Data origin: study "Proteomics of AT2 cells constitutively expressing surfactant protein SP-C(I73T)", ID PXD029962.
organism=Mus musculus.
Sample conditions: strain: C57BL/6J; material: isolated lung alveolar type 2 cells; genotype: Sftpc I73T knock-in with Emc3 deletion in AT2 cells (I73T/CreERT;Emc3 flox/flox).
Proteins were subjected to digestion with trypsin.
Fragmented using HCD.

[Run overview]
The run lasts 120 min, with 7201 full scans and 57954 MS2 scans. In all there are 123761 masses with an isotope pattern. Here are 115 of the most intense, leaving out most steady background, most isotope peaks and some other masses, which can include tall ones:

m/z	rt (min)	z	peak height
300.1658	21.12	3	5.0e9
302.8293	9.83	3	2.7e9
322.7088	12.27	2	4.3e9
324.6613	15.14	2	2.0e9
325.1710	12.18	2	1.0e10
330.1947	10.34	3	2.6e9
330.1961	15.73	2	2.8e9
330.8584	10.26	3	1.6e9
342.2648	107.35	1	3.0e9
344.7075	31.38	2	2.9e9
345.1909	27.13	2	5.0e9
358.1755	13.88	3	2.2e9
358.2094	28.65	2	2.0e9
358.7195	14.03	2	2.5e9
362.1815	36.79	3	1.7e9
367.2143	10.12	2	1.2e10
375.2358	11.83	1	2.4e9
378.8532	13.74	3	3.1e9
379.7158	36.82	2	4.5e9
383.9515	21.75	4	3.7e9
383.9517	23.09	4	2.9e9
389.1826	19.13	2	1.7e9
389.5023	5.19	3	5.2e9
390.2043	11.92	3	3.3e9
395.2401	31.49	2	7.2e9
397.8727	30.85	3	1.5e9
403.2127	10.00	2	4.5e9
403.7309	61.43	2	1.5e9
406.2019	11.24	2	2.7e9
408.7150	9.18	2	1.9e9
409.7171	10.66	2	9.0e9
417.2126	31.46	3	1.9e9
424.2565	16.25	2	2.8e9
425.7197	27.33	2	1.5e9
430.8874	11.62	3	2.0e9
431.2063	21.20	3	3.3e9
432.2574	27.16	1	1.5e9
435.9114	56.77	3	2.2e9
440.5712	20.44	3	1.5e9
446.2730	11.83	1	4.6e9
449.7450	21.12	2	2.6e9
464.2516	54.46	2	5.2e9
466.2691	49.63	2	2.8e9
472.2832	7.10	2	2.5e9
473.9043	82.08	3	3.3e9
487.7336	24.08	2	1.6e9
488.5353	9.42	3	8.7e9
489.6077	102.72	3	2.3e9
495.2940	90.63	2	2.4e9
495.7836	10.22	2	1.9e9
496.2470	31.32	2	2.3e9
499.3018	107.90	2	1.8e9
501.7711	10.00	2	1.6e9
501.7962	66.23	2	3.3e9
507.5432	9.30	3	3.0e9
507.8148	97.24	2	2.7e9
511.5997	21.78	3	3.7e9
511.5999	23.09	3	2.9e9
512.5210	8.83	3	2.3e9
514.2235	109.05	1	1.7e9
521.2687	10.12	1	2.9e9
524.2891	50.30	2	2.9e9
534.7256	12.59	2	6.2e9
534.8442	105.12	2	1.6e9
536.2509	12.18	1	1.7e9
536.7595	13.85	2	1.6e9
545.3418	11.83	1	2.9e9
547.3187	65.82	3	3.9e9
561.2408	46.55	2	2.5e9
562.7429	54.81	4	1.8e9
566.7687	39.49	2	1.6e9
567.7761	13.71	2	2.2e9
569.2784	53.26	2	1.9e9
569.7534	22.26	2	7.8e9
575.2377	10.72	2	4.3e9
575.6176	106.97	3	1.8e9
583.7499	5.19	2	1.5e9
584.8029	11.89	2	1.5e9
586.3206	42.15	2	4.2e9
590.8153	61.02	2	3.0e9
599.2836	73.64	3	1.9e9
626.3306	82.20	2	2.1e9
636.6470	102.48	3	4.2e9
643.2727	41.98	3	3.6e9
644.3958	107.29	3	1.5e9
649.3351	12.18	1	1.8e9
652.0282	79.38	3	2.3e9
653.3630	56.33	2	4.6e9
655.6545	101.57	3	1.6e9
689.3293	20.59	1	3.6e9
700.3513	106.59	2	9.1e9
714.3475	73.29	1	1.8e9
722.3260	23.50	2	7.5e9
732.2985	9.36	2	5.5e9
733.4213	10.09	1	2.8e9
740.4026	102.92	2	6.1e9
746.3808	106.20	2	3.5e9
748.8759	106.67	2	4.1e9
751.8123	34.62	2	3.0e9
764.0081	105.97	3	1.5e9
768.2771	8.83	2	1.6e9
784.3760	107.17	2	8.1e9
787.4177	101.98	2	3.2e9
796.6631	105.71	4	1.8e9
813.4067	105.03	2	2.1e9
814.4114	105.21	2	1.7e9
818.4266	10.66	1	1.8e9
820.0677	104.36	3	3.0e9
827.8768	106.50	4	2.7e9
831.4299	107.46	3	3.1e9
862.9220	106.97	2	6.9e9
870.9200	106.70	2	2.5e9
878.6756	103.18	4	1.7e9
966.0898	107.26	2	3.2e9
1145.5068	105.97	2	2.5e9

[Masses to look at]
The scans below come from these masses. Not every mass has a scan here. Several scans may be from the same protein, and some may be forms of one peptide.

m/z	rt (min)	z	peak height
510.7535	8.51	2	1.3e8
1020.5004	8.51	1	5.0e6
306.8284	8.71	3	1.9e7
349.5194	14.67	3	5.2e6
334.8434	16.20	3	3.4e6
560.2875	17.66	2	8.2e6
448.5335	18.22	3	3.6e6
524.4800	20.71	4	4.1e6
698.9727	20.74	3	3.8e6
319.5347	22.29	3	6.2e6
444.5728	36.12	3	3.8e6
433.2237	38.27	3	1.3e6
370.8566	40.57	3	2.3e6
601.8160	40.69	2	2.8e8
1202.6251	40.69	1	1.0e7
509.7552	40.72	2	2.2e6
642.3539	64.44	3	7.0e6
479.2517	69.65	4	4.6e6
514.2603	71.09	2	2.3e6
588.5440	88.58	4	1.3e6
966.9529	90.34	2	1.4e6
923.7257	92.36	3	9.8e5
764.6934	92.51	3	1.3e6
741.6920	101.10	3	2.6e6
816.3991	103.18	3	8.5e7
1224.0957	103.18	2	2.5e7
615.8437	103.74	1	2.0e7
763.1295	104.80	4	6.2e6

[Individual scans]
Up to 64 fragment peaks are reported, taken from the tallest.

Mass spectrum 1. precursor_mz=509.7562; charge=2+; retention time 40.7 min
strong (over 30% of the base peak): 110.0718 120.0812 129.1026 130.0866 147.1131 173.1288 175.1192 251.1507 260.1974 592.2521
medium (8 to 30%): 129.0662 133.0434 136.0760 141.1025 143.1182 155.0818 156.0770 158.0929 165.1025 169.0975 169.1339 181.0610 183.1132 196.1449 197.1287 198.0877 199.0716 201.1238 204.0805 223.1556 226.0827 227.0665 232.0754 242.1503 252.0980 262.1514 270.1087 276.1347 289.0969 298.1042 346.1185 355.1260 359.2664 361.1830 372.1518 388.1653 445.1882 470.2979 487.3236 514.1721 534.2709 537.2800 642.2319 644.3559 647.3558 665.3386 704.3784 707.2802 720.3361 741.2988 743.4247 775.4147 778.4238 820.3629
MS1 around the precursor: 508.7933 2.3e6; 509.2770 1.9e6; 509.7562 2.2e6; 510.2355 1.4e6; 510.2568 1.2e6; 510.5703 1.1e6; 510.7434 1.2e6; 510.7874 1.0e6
Best match: QDAGC[+57.0215]QVLK - firm, 99%
Assigned peaks: 147.1131 (y1), 260.1974 (y2), 359.2664 (y3), 487.3236 (y4), 647.3558 (y5), 704.3784 (y6), 775.4147 (y7), 372.1518 (b4), 129.1026 (y1-H2O), 130.0866 (y1-NH3), 470.2979 (y4-NH3), 226.0827 (b2-H2O), 227.0665 (b2-NH3), 298.1042 (b3-NH3), 355.1260 (b4-NH3), 514.1721 (b5-H2O), 642.2319 (b6-H2O), 741.2988 (b7-H2O), 289.0969 (int(AGC[+57.0215])), 346.1185 (int(GC[+57.0215]Q)), 388.1653 (int(C[+57.0215]QV)), 445.1882 (int(GC[+57.0215]QV)), 133.0434 (Imm-C(cam))

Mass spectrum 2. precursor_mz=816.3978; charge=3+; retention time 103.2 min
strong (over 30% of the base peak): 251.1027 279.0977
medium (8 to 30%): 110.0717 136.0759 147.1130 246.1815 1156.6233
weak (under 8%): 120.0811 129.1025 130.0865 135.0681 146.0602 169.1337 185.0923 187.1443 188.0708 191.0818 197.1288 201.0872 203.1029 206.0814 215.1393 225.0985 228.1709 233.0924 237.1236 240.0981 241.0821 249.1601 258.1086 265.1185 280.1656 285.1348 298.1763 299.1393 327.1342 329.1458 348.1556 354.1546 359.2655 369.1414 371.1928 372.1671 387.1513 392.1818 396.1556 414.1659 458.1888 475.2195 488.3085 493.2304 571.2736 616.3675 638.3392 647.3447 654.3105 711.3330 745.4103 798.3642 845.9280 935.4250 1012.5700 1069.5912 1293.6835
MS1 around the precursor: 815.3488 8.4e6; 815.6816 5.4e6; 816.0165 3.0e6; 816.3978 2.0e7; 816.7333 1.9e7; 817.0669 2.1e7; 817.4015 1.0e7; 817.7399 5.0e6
Best match: DYLTTYYSFHSGPVAEQEIVK - firm, 99%
Assigned peaks: 147.1130 (y1), 246.1815 (y2), 359.2655 (y3), 488.3085 (y4), 616.3675 (y5), 745.4103 (y6), 1012.5700 (y9), 1069.5912 (y10), 1156.6233 (y11), 1293.6835 (y12), 647.3447 (y12^2+), 845.9280 (y15^2+), 279.0977 (b2), 392.1818 (b3), 493.2304 (b4), 129.1025 (y1-H2O), 130.0865 (y1-NH3), 228.1709 (y2-H2O), 638.3392 (y12-H2O^2+), 475.2195 (b4-H2O), 251.1027 (a2), 169.1337 (int(PV-CO)), 185.0923 (int(TT-H2O)), 187.1443 (int(LT-CO)), 197.1288 (int(PV)), 201.0872 (int(AE)), 203.1029 (int(TT)), 215.1393 (int(LT)), 225.0985 (int(HS)), 237.1236 (int(TY-CO)), 240.0981 (int(EQ-H2O)), 258.1086 (int(EQ)), 265.1185 (int(TY)), 285.1348 (int(FH)), 299.1393 (int(YY-CO)), 327.1342 (int(YY)), 329.1458 (int(AEQ)), 354.1546 (int(SFH-H2O)), 369.1414 (int(EQE-H2O)), 371.1928 (int(QEI)), 372.1671 (int(SFH)), 387.1513 (int(EQE)), 396.1556 (int(YYS-H2O)), 414.1659 (int(YYS)), 458.1888 (int(AEQE)), 654.3105 (int(PVAEQE)), 110.0717 (Imm-H), 120.0811 (Imm-F), 136.0759 (Imm-Y)

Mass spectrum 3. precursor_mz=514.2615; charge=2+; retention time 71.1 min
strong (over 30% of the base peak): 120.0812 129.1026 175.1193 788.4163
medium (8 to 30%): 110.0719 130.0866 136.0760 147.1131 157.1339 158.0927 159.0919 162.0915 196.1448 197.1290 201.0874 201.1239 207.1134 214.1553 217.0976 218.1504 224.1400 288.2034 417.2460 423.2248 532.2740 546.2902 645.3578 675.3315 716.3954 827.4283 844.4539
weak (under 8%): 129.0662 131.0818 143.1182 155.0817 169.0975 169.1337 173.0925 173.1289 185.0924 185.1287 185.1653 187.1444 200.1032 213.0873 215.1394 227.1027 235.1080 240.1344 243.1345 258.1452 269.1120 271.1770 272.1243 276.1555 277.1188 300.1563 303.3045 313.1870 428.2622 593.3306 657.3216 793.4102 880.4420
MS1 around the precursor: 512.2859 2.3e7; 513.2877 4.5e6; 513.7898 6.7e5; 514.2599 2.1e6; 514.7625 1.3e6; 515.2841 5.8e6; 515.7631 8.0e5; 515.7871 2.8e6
Best match: FSAEAVFEK - firm, 99%
Assigned peaks: 147.1131 (y1), 276.1555 (y2), 423.2248 (y3), 593.3306 (y5), 793.4102 (y7), 880.4420 (y8), 235.1080 (b2), 129.1026 (y1-H2O), 130.0866 (y1-NH3), 258.1452 (y2-H2O), 217.0976 (b2-H2O), 207.1134 (a2), 272.1243 (int(AEA)), 300.1563 (int(EAV)), 120.0812 (Imm-F)

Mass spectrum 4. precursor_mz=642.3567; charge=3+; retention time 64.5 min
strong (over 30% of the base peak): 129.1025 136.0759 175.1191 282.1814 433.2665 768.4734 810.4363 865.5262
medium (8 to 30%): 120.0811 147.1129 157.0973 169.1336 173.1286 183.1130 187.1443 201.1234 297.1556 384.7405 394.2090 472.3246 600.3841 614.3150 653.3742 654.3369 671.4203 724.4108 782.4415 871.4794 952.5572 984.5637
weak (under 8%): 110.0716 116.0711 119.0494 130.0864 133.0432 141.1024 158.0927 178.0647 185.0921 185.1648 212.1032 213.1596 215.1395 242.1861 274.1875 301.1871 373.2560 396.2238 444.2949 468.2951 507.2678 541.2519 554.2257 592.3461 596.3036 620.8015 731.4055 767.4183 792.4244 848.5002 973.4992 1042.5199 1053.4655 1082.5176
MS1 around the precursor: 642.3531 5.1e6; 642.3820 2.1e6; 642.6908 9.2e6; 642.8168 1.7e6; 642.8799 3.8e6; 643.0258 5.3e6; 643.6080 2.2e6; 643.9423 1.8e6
Best match: KLEEGGPVYSPPAQVVVR - firm, 99%
Assigned peaks: 175.1191 (y1), 274.1875 (y2), 373.2560 (y3), 472.3246 (y4), 600.3841 (y5), 671.4203 (y6), 768.4734 (y7), 384.7405 (y7^2+), 865.5262 (y8), 433.2665 (y8^2+), 952.5572 (y9), 242.1861 (b2), 614.3150 (b6), 810.4363 (b8), 973.4992 (b9), 158.0927 (y1-NH3), 848.5002 (y8-NH3), 596.3036 (b6-H2O), 792.4244 (b8-H2O), 1042.5199 (b10-H2O), 654.3369 (b13-H2O^2+), 782.4415 (a8), 157.0973 (int(SP-CO)), 185.0921 (int(SP)), 212.1032 (int(GGP)), 297.1556 (int(PAQ)), 394.2090 (int(PPAQ)), 396.2238 (int(PAQV)), 592.3461 (int(PPAQVV)), 136.0759 (Imm-Y)

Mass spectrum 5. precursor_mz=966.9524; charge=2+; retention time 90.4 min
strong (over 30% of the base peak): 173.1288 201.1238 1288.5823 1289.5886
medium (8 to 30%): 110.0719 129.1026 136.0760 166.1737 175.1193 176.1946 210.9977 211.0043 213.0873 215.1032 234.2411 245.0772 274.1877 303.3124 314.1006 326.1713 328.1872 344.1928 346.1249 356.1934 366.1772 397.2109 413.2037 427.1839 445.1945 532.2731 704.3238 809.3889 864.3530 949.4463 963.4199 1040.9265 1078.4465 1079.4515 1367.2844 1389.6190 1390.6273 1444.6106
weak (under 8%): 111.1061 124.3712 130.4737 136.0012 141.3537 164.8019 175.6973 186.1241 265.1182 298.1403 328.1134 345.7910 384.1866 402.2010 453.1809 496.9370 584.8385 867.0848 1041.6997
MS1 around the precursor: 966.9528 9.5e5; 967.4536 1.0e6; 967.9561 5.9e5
Best match: SLVDETPLDVC[+57.0215]GDEEVR - firm, 99%
Assigned peaks: 175.1193 (y1), 274.1877 (y2), 532.2731 (y4), 704.3238 (y6), 864.3530 (y7), 963.4199 (y8), 1078.4465 (y9), 1288.5823 (y11), 201.1238 (b2), 397.2109 (b4-H2O), 173.1288 (a2), 326.1713 (int(PLD)), 328.1134 (int(DET-H2O)), 328.1872 (int(LVD)), 346.1249 (int(DET)), 445.1945 (int(VDET)), 1079.4515 (y9 isotope)

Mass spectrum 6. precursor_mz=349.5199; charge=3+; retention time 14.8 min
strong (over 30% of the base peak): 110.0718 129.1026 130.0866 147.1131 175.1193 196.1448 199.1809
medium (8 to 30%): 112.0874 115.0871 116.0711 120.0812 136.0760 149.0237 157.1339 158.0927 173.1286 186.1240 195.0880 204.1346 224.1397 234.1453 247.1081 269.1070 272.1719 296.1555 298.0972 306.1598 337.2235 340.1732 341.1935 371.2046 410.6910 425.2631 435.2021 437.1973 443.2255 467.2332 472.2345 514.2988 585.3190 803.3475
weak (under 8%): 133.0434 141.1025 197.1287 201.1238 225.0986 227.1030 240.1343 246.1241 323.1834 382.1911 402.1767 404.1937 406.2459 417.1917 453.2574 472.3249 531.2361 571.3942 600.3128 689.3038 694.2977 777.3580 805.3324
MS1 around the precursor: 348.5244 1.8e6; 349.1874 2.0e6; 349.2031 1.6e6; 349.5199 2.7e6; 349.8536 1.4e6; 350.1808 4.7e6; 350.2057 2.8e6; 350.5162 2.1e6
Best match: IINDREMR - firm, 99%
Assigned peaks: 175.1193 (y1), 306.1598 (y2), 435.2021 (y3), 296.1555 (y4^2+), 410.6910 (y6^2+), 467.2332 (y7^2+), 158.0927 (y1-NH3), 417.1917 (y3-H2O), 689.3038 (y5-NH3), 803.3475 (y6-NH3), 402.1767 (y6-NH3^2+), 199.1809 (a2), 112.0874 (Imm-R-NH3)

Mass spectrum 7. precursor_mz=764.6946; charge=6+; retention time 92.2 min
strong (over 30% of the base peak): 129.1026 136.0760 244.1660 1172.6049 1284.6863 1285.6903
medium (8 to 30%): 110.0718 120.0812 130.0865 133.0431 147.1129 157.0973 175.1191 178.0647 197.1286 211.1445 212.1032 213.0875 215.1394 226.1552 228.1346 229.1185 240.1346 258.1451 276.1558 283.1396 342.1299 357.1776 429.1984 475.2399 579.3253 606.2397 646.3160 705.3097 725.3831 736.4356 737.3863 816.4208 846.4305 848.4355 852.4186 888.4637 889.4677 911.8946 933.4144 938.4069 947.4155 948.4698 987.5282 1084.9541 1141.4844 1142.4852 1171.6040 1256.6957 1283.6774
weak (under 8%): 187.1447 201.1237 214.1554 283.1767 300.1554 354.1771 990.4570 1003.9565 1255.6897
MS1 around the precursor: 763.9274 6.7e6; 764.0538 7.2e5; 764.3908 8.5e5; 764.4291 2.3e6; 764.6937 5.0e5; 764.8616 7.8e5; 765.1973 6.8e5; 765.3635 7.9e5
Best match: no reliable match

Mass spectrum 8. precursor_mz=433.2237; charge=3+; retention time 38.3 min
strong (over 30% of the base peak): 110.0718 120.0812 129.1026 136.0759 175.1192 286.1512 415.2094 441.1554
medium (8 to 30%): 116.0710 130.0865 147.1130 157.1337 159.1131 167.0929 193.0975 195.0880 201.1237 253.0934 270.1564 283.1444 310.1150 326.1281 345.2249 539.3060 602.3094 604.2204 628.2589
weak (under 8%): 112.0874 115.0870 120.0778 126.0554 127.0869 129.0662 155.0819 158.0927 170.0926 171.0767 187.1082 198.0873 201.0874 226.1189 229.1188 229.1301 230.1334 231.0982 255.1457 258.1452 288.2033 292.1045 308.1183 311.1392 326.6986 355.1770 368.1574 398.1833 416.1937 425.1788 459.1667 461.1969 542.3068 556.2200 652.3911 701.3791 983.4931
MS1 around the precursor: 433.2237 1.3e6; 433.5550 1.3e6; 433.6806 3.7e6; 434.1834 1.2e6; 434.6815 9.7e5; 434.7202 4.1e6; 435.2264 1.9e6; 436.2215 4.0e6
Best match: QSVESDIH[+57.0215]GLR - good, 90%
Assigned peaks: 175.1192 (y1), 288.2033 (y2), 345.2249 (y3), 539.3060 (y4), 270.1564 (y4^2+), 652.3911 (y5), 326.6986 (y5^2+), 983.4931 (y8), 158.0927 (y1-NH3), 198.0873 (b2-H2O), 628.2589 (b6-H2O), 110.0718 (Imm-H), 112.0874 (Imm-R-NH3)

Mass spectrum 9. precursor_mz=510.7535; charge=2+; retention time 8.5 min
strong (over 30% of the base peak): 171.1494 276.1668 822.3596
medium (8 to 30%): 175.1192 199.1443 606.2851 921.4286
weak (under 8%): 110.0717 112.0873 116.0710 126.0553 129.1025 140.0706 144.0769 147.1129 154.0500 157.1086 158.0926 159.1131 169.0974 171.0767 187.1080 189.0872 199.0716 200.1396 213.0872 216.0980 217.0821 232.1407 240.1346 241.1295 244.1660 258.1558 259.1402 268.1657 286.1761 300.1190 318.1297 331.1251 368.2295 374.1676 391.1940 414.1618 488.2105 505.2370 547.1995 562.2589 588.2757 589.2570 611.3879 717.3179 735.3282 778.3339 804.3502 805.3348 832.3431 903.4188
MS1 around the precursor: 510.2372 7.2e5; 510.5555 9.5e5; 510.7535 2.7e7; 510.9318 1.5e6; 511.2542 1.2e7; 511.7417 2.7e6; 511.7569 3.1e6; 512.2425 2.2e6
Best match: VVSETNDTR - firm, 99%
Assigned peaks: 175.1192 (y1), 276.1668 (y2), 391.1940 (y3), 505.2370 (y4), 606.2851 (y5), 735.3282 (y6), 822.3596 (y7), 921.4286 (y8), 199.1443 (b2), 286.1761 (b3), 157.1086 (y1-H2O), 158.0926 (y1-NH3), 258.1558 (y2-H2O), 259.1402 (y2-NH3), 374.1676 (y3-NH3), 488.2105 (y4-NH3), 588.2757 (y5-H2O), 589.2570 (y5-NH3), 717.3179 (y6-H2O), 804.3502 (y7-H2O), 805.3348 (y7-NH3), 903.4188 (y8-H2O), 268.1657 (b3-H2O), 171.1494 (a2), 159.1131 (int(VS-CO)), 169.0974 (int(VS-H2O)), 187.1080 (int(VS)), 189.0872 (int(SE-CO)), 199.0716 (int(SE-H2O)), 216.0980 (int(TN)), 217.0821 (int(SE)), 300.1190 (int(SET-H2O)), 318.1297 (int(SET)), 331.1251 (int(TND)), 112.0873 (Imm-R-NH3)

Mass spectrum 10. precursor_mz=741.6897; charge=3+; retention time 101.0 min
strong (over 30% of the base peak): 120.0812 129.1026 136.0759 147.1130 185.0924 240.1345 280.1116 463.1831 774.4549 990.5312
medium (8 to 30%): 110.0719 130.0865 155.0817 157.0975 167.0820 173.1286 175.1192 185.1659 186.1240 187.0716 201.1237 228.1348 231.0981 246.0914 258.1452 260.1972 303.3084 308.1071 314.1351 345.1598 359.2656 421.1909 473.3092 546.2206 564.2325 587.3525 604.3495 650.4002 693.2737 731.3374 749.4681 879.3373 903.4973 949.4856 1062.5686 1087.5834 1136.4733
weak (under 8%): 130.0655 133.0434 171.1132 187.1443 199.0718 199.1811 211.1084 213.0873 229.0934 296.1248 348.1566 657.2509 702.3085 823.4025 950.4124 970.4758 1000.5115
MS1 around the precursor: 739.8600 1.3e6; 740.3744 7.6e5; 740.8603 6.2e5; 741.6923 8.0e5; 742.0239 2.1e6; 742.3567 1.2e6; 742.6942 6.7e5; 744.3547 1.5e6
Best match: EKPSYDTEADPSEGLMNVLK - firm, 99%
Assigned peaks: 147.1130 (y1), 260.1972 (y2), 359.2656 (y3), 473.3092 (y4), 604.3495 (y5), 774.4549 (y7), 903.4973 (y8), 990.5312 (y9), 1087.5834 (y10), 258.1452 (b2), 950.4124 (b8), 1136.4733 (b10), 129.1026 (y1-H2O), 130.0865 (y1-NH3), 240.1345 (b2-H2O), 702.3085 (b6-H2O), 296.1248 (int(PSE-H2O)), 314.1351 (int(PSE)), 345.1598 (int(MNV)), 348.1566 (int(PSY)), 463.1831 (int(PSYD)), 564.2325 (int(PSYDT)), 693.2737 (int(PSYDTE)), 136.0759 (Imm-Y)

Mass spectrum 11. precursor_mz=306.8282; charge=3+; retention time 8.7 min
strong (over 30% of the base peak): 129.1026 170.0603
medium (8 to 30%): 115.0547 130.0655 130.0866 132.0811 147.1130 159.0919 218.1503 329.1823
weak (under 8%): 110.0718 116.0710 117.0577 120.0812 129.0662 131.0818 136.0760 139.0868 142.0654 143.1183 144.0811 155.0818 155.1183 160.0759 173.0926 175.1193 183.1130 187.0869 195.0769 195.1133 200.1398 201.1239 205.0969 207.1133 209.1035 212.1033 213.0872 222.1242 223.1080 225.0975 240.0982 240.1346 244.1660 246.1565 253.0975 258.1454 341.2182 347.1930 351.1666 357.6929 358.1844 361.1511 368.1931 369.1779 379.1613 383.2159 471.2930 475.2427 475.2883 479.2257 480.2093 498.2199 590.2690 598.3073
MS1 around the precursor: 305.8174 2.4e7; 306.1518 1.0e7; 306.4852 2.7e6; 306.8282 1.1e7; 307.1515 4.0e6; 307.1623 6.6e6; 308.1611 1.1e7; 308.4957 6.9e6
Best match: WQEKEAK - firm, 98%
Assigned peaks: 147.1130 (y1), 218.1503 (y2), 347.1930 (y3), 475.2883 (y4), 351.1666 (b5^2+), 129.1026 (y1-H2O), 130.0866 (y1-NH3), 200.1398 (y2-H2O), 201.1239 (y2-NH3), 329.1823 (y3-H2O), 357.6929 (y6-H2O^2+), 358.1844 (y6-NH3^2+), 159.0919 (Imm-W)

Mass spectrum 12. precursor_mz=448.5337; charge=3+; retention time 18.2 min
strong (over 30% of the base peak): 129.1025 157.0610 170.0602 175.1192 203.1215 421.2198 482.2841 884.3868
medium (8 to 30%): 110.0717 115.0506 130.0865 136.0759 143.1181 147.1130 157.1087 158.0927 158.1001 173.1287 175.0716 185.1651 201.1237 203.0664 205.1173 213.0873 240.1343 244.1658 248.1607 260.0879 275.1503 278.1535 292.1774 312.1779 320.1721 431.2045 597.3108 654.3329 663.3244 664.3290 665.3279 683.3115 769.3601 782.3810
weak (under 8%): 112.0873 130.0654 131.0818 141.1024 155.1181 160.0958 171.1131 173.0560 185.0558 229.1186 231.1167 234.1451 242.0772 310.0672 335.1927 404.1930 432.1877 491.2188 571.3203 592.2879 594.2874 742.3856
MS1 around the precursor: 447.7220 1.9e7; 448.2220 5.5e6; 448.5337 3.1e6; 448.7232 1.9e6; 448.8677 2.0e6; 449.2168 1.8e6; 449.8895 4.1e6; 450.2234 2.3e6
Best match: SDGSLDDGDGIHR - firm, 99%
Assigned peaks: 175.1192 (y1), 312.1779 (y2), 482.2841 (y4), 597.3108 (y5), 654.3329 (y6), 769.3601 (y7), 884.3868 (y8), 203.0664 (b2), 260.0879 (b3), 157.1087 (y1-H2O), 158.0927 (y1-NH3), 185.0558 (b2-H2O), 242.0772 (b3-H2O), 175.0716 (a2), 110.0717 (Imm-H), 112.0873 (Imm-R-NH3)

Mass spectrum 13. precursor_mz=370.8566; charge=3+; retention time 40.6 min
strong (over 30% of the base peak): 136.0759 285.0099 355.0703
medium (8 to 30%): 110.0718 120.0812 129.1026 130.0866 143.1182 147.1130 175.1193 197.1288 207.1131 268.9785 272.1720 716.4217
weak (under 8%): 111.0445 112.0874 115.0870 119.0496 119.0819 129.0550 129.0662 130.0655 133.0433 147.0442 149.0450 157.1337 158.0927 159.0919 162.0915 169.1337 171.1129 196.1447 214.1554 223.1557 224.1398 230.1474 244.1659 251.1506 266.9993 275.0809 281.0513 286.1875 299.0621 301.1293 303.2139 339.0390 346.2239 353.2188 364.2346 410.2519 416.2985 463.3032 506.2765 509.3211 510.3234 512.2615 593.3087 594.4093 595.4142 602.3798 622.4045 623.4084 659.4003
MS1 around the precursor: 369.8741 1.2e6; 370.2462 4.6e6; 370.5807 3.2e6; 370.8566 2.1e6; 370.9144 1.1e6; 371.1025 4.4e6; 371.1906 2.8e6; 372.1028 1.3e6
Best match: YAC[+57.0215]GGWLKR - firm, 99%
Assigned peaks: 175.1193 (y1), 303.2139 (y2), 416.2985 (y3), 602.3798 (y4), 659.4003 (y5), 716.4217 (y6), 158.0927 (y1-NH3), 286.1875 (y2-NH3), 207.1131 (a2), 275.0809 (int(C[+57.0215]GG)), 301.1293 (int(GGW)), 112.0874 (Imm-R-NH3), 133.0433 (Imm-C(cam)), 136.0759 (Imm-Y), 159.0919 (Imm-W)

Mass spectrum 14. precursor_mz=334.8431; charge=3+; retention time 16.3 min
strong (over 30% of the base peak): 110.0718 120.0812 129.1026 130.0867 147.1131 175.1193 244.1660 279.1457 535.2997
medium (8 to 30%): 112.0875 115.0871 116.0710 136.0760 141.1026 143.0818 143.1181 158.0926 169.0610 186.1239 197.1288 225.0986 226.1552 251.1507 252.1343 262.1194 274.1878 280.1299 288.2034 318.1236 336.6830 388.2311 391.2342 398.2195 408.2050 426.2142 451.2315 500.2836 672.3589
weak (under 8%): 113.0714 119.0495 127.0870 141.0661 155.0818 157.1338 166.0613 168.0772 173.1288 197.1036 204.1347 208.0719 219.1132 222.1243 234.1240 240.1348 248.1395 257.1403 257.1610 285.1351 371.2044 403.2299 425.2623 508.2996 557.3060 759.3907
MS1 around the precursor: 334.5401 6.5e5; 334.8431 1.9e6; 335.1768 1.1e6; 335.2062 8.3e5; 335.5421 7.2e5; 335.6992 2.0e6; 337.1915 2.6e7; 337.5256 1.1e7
Best match: AATSHFNVR - firm, 99%
Assigned peaks: 175.1193 (y1), 274.1878 (y2), 388.2311 (y3), 535.2997 (y4), 672.3589 (y5), 336.6830 (y5^2+), 759.3907 (y6), 143.0818 (b2), 158.0926 (y1-NH3), 257.1610 (y2-NH3), 371.2044 (y3-NH3), 115.0871 (a2), 110.0718 (Imm-H), 112.0875 (Imm-R-NH3), 120.0812 (Imm-F)

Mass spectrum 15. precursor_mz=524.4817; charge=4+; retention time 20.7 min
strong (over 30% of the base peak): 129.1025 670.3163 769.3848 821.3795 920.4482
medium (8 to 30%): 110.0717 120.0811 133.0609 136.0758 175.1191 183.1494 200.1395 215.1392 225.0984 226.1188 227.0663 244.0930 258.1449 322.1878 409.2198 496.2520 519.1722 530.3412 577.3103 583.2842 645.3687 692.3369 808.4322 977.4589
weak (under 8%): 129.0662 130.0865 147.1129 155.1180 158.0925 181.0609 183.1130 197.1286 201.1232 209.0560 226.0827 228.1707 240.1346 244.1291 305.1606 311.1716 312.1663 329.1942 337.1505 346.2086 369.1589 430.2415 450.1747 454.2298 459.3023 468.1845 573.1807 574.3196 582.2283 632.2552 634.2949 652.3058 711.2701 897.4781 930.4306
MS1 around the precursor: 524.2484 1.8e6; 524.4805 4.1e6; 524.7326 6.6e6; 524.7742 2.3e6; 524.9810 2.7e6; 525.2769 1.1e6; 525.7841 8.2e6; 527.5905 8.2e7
Best match: DQSHNENEEDKVSSSSFR - firm, 99%
Assigned peaks: 175.1191 (y1), 322.1878 (y2), 409.2198 (y3), 496.2520 (y4), 583.2842 (y5), 670.3163 (y6), 769.3848 (y7), 897.4781 (y8), 244.0930 (b2), 468.1845 (b4), 582.2283 (b5), 711.2701 (b6), 158.0925 (y1-NH3), 305.1606 (y2-NH3), 652.3058 (y6-H2O), 226.0827 (b2-H2O), 227.0663 (b2-NH3), 450.1747 (b4-H2O), 110.0717 (Imm-H), 120.0811 (Imm-F)

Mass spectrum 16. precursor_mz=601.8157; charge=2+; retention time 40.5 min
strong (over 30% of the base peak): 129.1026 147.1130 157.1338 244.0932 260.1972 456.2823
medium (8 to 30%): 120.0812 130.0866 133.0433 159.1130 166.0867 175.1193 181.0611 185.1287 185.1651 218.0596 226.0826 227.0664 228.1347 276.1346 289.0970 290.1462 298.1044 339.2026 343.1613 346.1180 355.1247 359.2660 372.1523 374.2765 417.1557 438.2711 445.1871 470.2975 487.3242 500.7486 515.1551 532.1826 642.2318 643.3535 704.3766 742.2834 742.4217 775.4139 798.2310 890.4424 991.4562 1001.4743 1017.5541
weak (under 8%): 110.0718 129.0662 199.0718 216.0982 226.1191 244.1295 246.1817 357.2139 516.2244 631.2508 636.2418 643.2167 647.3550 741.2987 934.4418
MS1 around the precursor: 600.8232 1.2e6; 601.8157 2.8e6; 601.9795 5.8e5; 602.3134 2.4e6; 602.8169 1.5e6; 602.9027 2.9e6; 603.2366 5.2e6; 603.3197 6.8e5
Compared with scan 1, this peptide measures about 184.12 Da heavier. The two peak together, so the shorter may have broken off the longer in the ion source. The peaks in common include scan 1's y1, y2, y3, y4, y5, y6 and y7.
Best match: AIQDAGC[+57.0215]QVLK - firm, 99%
Assigned peaks: 147.1130 (y1), 260.1972 (y2), 359.2660 (y3), 487.3242 (y4), 647.3550 (y5), 704.3766 (y6), 775.4139 (y7), 890.4424 (y8), 185.1287 (b2), 129.1026 (y1-H2O), 130.0866 (y1-NH3), 470.2975 (y4-NH3), 1001.4743 (y9-NH3), 500.7486 (y9-H2O^2+), 157.1338 (a2), 244.0932 (int(DAG)), 289.0970 (int(AGC[+57.0215])), 346.1180 (int(GC[+57.0215]Q)), 372.1523 (int(QDAG)), 417.1557 (int(AGC[+57.0215]Q)), 445.1871 (int(GC[+57.0215]QV)), 133.0433 (Imm-C(cam))

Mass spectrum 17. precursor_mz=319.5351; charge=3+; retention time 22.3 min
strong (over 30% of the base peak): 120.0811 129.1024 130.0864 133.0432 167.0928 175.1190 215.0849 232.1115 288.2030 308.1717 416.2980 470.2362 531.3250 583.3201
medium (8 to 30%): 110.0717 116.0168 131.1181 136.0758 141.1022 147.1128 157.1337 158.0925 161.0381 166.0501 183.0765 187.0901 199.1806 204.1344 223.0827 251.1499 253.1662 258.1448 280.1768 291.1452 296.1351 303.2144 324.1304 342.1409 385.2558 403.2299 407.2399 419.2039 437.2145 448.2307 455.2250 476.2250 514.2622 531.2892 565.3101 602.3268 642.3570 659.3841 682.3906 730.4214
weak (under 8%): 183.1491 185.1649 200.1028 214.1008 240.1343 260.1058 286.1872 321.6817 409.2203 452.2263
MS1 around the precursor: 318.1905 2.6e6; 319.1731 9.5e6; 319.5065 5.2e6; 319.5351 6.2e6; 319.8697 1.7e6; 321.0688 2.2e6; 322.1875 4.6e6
Best match: LLAQDIRK - firm, 99%
Assigned peaks: 147.1128 (y1), 303.2144 (y2), 416.2980 (y3), 531.3250 (y4), 659.3841 (y5), 730.4214 (y6), 129.1024 (y1-H2O), 130.0864 (y1-NH3), 286.1872 (y2-NH3), 642.3570 (y5-NH3), 321.6817 (y5-NH3^2+), 199.1806 (a2)

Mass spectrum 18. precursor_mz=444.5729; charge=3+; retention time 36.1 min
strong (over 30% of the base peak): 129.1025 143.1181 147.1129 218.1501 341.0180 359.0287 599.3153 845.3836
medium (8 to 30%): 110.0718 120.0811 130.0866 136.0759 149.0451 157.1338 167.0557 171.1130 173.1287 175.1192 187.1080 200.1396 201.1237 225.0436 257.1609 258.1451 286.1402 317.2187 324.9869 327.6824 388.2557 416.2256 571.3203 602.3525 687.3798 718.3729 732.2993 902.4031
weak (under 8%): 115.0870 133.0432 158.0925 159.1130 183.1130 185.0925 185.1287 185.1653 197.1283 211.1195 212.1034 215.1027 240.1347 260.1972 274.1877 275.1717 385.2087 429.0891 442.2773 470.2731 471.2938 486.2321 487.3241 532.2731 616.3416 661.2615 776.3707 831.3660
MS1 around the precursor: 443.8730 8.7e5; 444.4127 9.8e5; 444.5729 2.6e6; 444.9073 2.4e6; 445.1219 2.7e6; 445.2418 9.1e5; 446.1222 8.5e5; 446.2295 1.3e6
Best match: LAREEMDVAVAK - firm, 99%
Assigned peaks: 147.1129 (y1), 218.1501 (y2), 317.2187 (y3), 159.1130 (y3^2+), 388.2557 (y4), 487.3241 (y5), 602.3525 (y6), 185.1287 (b2), 470.2731 (b4), 599.3153 (b5), 845.3836 (b7), 129.1025 (y1-H2O), 130.0866 (y1-NH3), 200.1396 (y2-H2O), 201.1237 (y2-NH3), 157.1338 (a2), 442.2773 (a4), 571.3203 (a5), 286.1402 (int(DVA)), 385.2087 (int(DVAV)), 486.2321 (int(AREE))

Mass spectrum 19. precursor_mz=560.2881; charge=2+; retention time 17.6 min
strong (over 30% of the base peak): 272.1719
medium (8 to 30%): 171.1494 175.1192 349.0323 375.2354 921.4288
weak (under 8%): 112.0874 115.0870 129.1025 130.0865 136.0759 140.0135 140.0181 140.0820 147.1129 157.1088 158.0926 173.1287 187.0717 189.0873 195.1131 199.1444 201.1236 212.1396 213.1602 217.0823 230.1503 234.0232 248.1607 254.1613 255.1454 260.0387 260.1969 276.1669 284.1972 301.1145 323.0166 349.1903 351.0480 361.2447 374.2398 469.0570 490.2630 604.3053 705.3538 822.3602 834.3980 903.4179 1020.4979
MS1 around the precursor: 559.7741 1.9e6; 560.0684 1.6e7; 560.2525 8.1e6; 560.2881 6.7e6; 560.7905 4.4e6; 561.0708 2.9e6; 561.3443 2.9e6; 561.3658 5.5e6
Compared with scan 9, this peptide measures about 99.07 Da heavier. Recurring here: scan 9's b2. Shifted by that mass: scan 9's y2 to 375.2354 (y3 here), y3 to 490.2630 (y4 here), y4 to 604.3053 (y5 here), y5 to 705.3538 (y6 here), y6 to 834.3980 (y7 here).
Best match: VVSETNDTRV - firm, 99%
Assigned peaks: 375.2354 (y3), 490.2630 (y4), 604.3053 (y5), 705.3538 (y6), 834.3980 (y7), 921.4288 (y8), 1020.4979 (y9), 199.1444 (b2), 903.4179 (y8-H2O), 171.1494 (a2), 112.0874 (Imm-R-NH3)

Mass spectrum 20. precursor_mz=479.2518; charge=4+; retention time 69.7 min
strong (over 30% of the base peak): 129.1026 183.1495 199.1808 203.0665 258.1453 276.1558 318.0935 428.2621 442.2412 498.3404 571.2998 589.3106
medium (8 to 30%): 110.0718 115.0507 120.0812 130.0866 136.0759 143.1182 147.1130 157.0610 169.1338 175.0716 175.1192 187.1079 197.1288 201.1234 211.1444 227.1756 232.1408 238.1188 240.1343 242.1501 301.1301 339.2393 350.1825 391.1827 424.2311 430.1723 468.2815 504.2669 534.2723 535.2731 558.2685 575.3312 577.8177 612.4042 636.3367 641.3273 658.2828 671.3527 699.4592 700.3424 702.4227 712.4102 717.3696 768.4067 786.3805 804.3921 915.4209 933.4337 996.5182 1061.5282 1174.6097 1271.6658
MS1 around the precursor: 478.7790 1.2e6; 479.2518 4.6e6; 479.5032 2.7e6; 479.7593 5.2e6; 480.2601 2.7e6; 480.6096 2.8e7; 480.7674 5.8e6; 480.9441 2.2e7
Best match: ILSDDVPIKEYHIDEK - firm, 99%
Assigned peaks: 147.1130 (y1), 276.1558 (y2), 391.1827 (y3), 504.2669 (y4), 641.3273 (y5), 804.3921 (y6), 933.4337 (y7), 1061.5282 (y8), 1174.6097 (y9), 1271.6658 (y10), 636.3367 (y10^2+), 534.2723 (y13^3+), 227.1756 (b2), 129.1026 (y1-H2O), 130.0866 (y1-NH3), 258.1453 (y2-H2O), 786.3805 (y6-H2O), 915.4209 (y7-H2O), 199.1808 (a2), 318.0935 (int(SDD)), 339.2393 (int(PIK)), 430.1723 (int(EYH)), 468.2815 (int(PIKE)), 558.2685 (int(KEYH)), 768.4067 (int(PIKEYH)), 110.0718 (Imm-H), 136.0759 (Imm-Y)

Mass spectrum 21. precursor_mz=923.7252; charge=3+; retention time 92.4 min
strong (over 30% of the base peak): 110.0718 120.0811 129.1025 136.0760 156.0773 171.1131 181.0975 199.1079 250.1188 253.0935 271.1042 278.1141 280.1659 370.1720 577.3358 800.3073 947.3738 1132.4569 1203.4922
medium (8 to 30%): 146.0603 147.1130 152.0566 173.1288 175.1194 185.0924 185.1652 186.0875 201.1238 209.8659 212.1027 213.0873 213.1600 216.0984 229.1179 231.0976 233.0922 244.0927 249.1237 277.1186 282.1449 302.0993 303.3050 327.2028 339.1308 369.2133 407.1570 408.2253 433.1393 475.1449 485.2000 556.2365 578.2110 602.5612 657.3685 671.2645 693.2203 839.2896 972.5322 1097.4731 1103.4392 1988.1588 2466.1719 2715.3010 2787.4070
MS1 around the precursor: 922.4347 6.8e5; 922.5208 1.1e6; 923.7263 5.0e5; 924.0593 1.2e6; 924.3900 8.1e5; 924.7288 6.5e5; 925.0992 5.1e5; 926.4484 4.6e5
Best match: NYEDGMEVETTPTVAGQFEDADVDH - firm, 99%
Assigned peaks: 156.0773 (y1), 271.1042 (y2), 370.1720 (y3), 485.2000 (y4), 556.2365 (y5), 671.2645 (y6), 800.3073 (y7), 947.3738 (y8), 1132.4569 (y10), 1203.4922 (y11), 278.1141 (b2), 407.1570 (b3), 839.2896 (b7), 253.0935 (y2-H2O), 693.2203 (b6-NH3), 250.1188 (a2), 171.1131 (int(VA)), 173.1288 (int(TV-CO)), 181.0975 (int(TP-H2O)), 186.0875 (int(GQ)), 199.1079 (int(TP)), 201.1238 (int(TV)), 213.0873 (int(ET-H2O)), 229.1179 (int(EV)), 231.0976 (int(ET)), 249.1237 (int(FE-CO)), 277.1186 (int(FE)), 302.0993 (int(EDG)), 369.2133 (int(PTVA)), 433.1393 (int(EDGM)), 110.0718 (Imm-H), 120.0811 (Imm-F), 136.0760 (Imm-Y)

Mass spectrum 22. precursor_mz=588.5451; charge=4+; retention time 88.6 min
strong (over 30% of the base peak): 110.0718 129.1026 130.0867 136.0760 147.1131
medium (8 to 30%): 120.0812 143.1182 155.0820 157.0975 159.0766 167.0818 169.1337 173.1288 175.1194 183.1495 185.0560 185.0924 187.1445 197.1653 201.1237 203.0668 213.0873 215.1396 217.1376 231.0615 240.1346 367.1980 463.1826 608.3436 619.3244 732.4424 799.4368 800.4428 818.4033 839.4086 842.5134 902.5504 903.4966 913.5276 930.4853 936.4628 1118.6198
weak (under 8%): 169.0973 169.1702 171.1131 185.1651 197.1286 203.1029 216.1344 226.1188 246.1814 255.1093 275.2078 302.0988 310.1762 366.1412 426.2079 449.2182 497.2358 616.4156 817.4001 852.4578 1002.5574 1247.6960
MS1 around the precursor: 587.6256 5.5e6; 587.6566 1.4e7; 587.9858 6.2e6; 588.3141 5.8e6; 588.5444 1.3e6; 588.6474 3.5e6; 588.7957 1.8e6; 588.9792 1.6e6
Against scan 10, the neutral mass is about 128.10 Da heavier. Shared peaks include that scan's y1. Shifted by that mass: scan 10's y5 to 732.4424 (y6 here), y7 to 902.5504 (y8 here), y9 to 1118.6198 (y10 here).
Best match: EKPSYDTEADPSEGLMNVLKK - good, 90%
Assigned peaks: 147.1131 (y1), 275.2078 (y2), 732.4424 (y6), 902.5504 (y8), 1118.6198 (y10), 608.3436 (y11^2+), 129.1026 (y1-H2O), 130.0867 (y1-NH3), 240.1346 (b2-H2O), 169.0973 (b3-H2O^2+), 136.0760 (Imm-Y)

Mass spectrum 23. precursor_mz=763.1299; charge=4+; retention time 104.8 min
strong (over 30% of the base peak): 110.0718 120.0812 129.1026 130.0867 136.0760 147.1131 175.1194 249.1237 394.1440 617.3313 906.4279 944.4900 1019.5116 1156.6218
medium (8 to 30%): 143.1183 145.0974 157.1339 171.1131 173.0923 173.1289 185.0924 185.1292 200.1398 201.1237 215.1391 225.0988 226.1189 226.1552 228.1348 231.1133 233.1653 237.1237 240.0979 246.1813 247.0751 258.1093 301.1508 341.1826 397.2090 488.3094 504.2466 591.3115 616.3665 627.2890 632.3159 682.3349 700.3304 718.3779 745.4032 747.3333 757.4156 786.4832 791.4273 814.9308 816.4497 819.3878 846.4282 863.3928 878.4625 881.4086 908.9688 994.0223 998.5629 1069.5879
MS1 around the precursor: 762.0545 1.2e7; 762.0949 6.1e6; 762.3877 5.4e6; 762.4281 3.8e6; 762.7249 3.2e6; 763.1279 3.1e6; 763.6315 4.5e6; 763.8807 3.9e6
Relative to scan 2, the neutral mass is about 602.32 Da heavier. The peaks in common include that scan's y1, y2, y4, y5, y6, y10 and y11. Shifted by that mass: that scan's b2 to 881.4086 (b7 here).
Best match: EFTPKDYLTTYYSFHSGPVAEQEIVK - good, 90%
Assigned peaks: 147.1131 (y1), 246.1813 (y2), 488.3094 (y4), 616.3665 (y5), 745.4032 (y6), 816.4497 (y7), 1069.5879 (y10), 1156.6218 (y11), 881.4086 (b7), 129.1026 (y1-H2O), 130.0867 (y1-NH3), 1019.5116 (y18-H2O^2+), 700.3304 (b6-H2O), 863.3928 (b7-H2O), 249.1237 (a2), 341.1826 (int(PKD)), 397.2090 (int(PVAE)), 504.2466 (int(PKDY)), 617.3313 (int(PKDYL)), 718.3779 (int(PKDYLT)), 110.0718 (Imm-H), 120.0812 (Imm-F), 136.0760 (Imm-Y)

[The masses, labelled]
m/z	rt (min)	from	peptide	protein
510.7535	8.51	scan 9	VVSETNDTR	Krt18 (or a close relative)
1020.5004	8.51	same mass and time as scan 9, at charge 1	VVSETNDTR	Krt18 (or a close relative)
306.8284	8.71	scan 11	WQEKEAK	Inmt
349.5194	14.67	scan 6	IINDREMR	Arf6
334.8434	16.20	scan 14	AATSHFNVR	Galk2
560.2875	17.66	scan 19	VVSETNDTRV	Krt18 (or a close relative)
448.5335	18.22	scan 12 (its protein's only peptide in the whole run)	SDGSLDDGDGIHR	Serinc1 (rests on one peptide)
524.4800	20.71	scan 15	DQSHNENEEDKVSSSSFR	Coasy
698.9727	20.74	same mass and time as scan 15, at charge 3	DQSHNENEEDKVSSSSFR	Coasy
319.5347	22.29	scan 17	LLAQDIRK	Ephx1
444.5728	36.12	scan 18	LAREEMDVAVAK	Coasy
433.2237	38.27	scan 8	QSVESDIH[+57.0215]GLR	Krt18 (or a close relative)
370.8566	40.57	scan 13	YAC[+57.0215]GGWLKR	Mme
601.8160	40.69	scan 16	AIQDAGC[+57.0215]QVLK	Inmt
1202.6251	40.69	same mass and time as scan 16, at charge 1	AIQDAGC[+57.0215]QVLK	Inmt
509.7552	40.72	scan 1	QDAGC[+57.0215]QVLK	Inmt
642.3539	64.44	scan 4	KLEEGGPVYSPPAQVVVR	Letm1
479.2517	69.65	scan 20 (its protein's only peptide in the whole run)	ILSDDVPIKEYHIDEK	Rad23a (rests on one peptide)
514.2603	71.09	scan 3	FSAEAVFEK	Prune1
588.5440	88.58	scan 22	EKPSYDTEADPSEGLMNVLKK	Cacybp
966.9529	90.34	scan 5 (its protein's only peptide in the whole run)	SLVDETPLDVC[+57.0215]GDEEVR	Ppp1r16a (rests on one peptide)
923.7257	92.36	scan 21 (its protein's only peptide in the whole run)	NYEDGMEVETTPTVAGQFEDADVDH	Clns1a (rests on one peptide)
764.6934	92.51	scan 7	unknown	-
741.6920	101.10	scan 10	EKPSYDTEADPSEGLMNVLK	Cacybp
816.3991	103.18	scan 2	DYLTTYYSFHSGPVAEQEIVK	Inmt
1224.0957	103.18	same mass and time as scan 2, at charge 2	DYLTTYYSFHSGPVAEQEIVK	Inmt
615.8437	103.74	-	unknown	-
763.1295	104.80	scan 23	EFTPKDYLTTYYSFHSGPVAEQEIVK	Inmt

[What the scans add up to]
- Scans 1, 2, 11, 16 and 23: 5 peptides of Indolethylamine N-methyltransferase (Inmt, P40936). These scans cover residues 15-40, 125-131 and 225-235 of its 264 residues.
- Scans 8, 9 and 19: 3 peptides of Keratin, type I cytoskeletal 18 (Krt18, P05784). These scans cover residues 169-179 and 411-420 of its 423 residues.
- Scans 10 and 22: 2 peptides of Calcyclin-binding protein (Cacybp, Q9CXW3). These scans cover residues 178-198 of its 229 residues.
- Scans 15 and 18: 2 peptides of Bifunctional coenzyme A synthase (Coasy, Q9DBL7). These scans cover residues 319-336 and 450-461 of its 563 residues.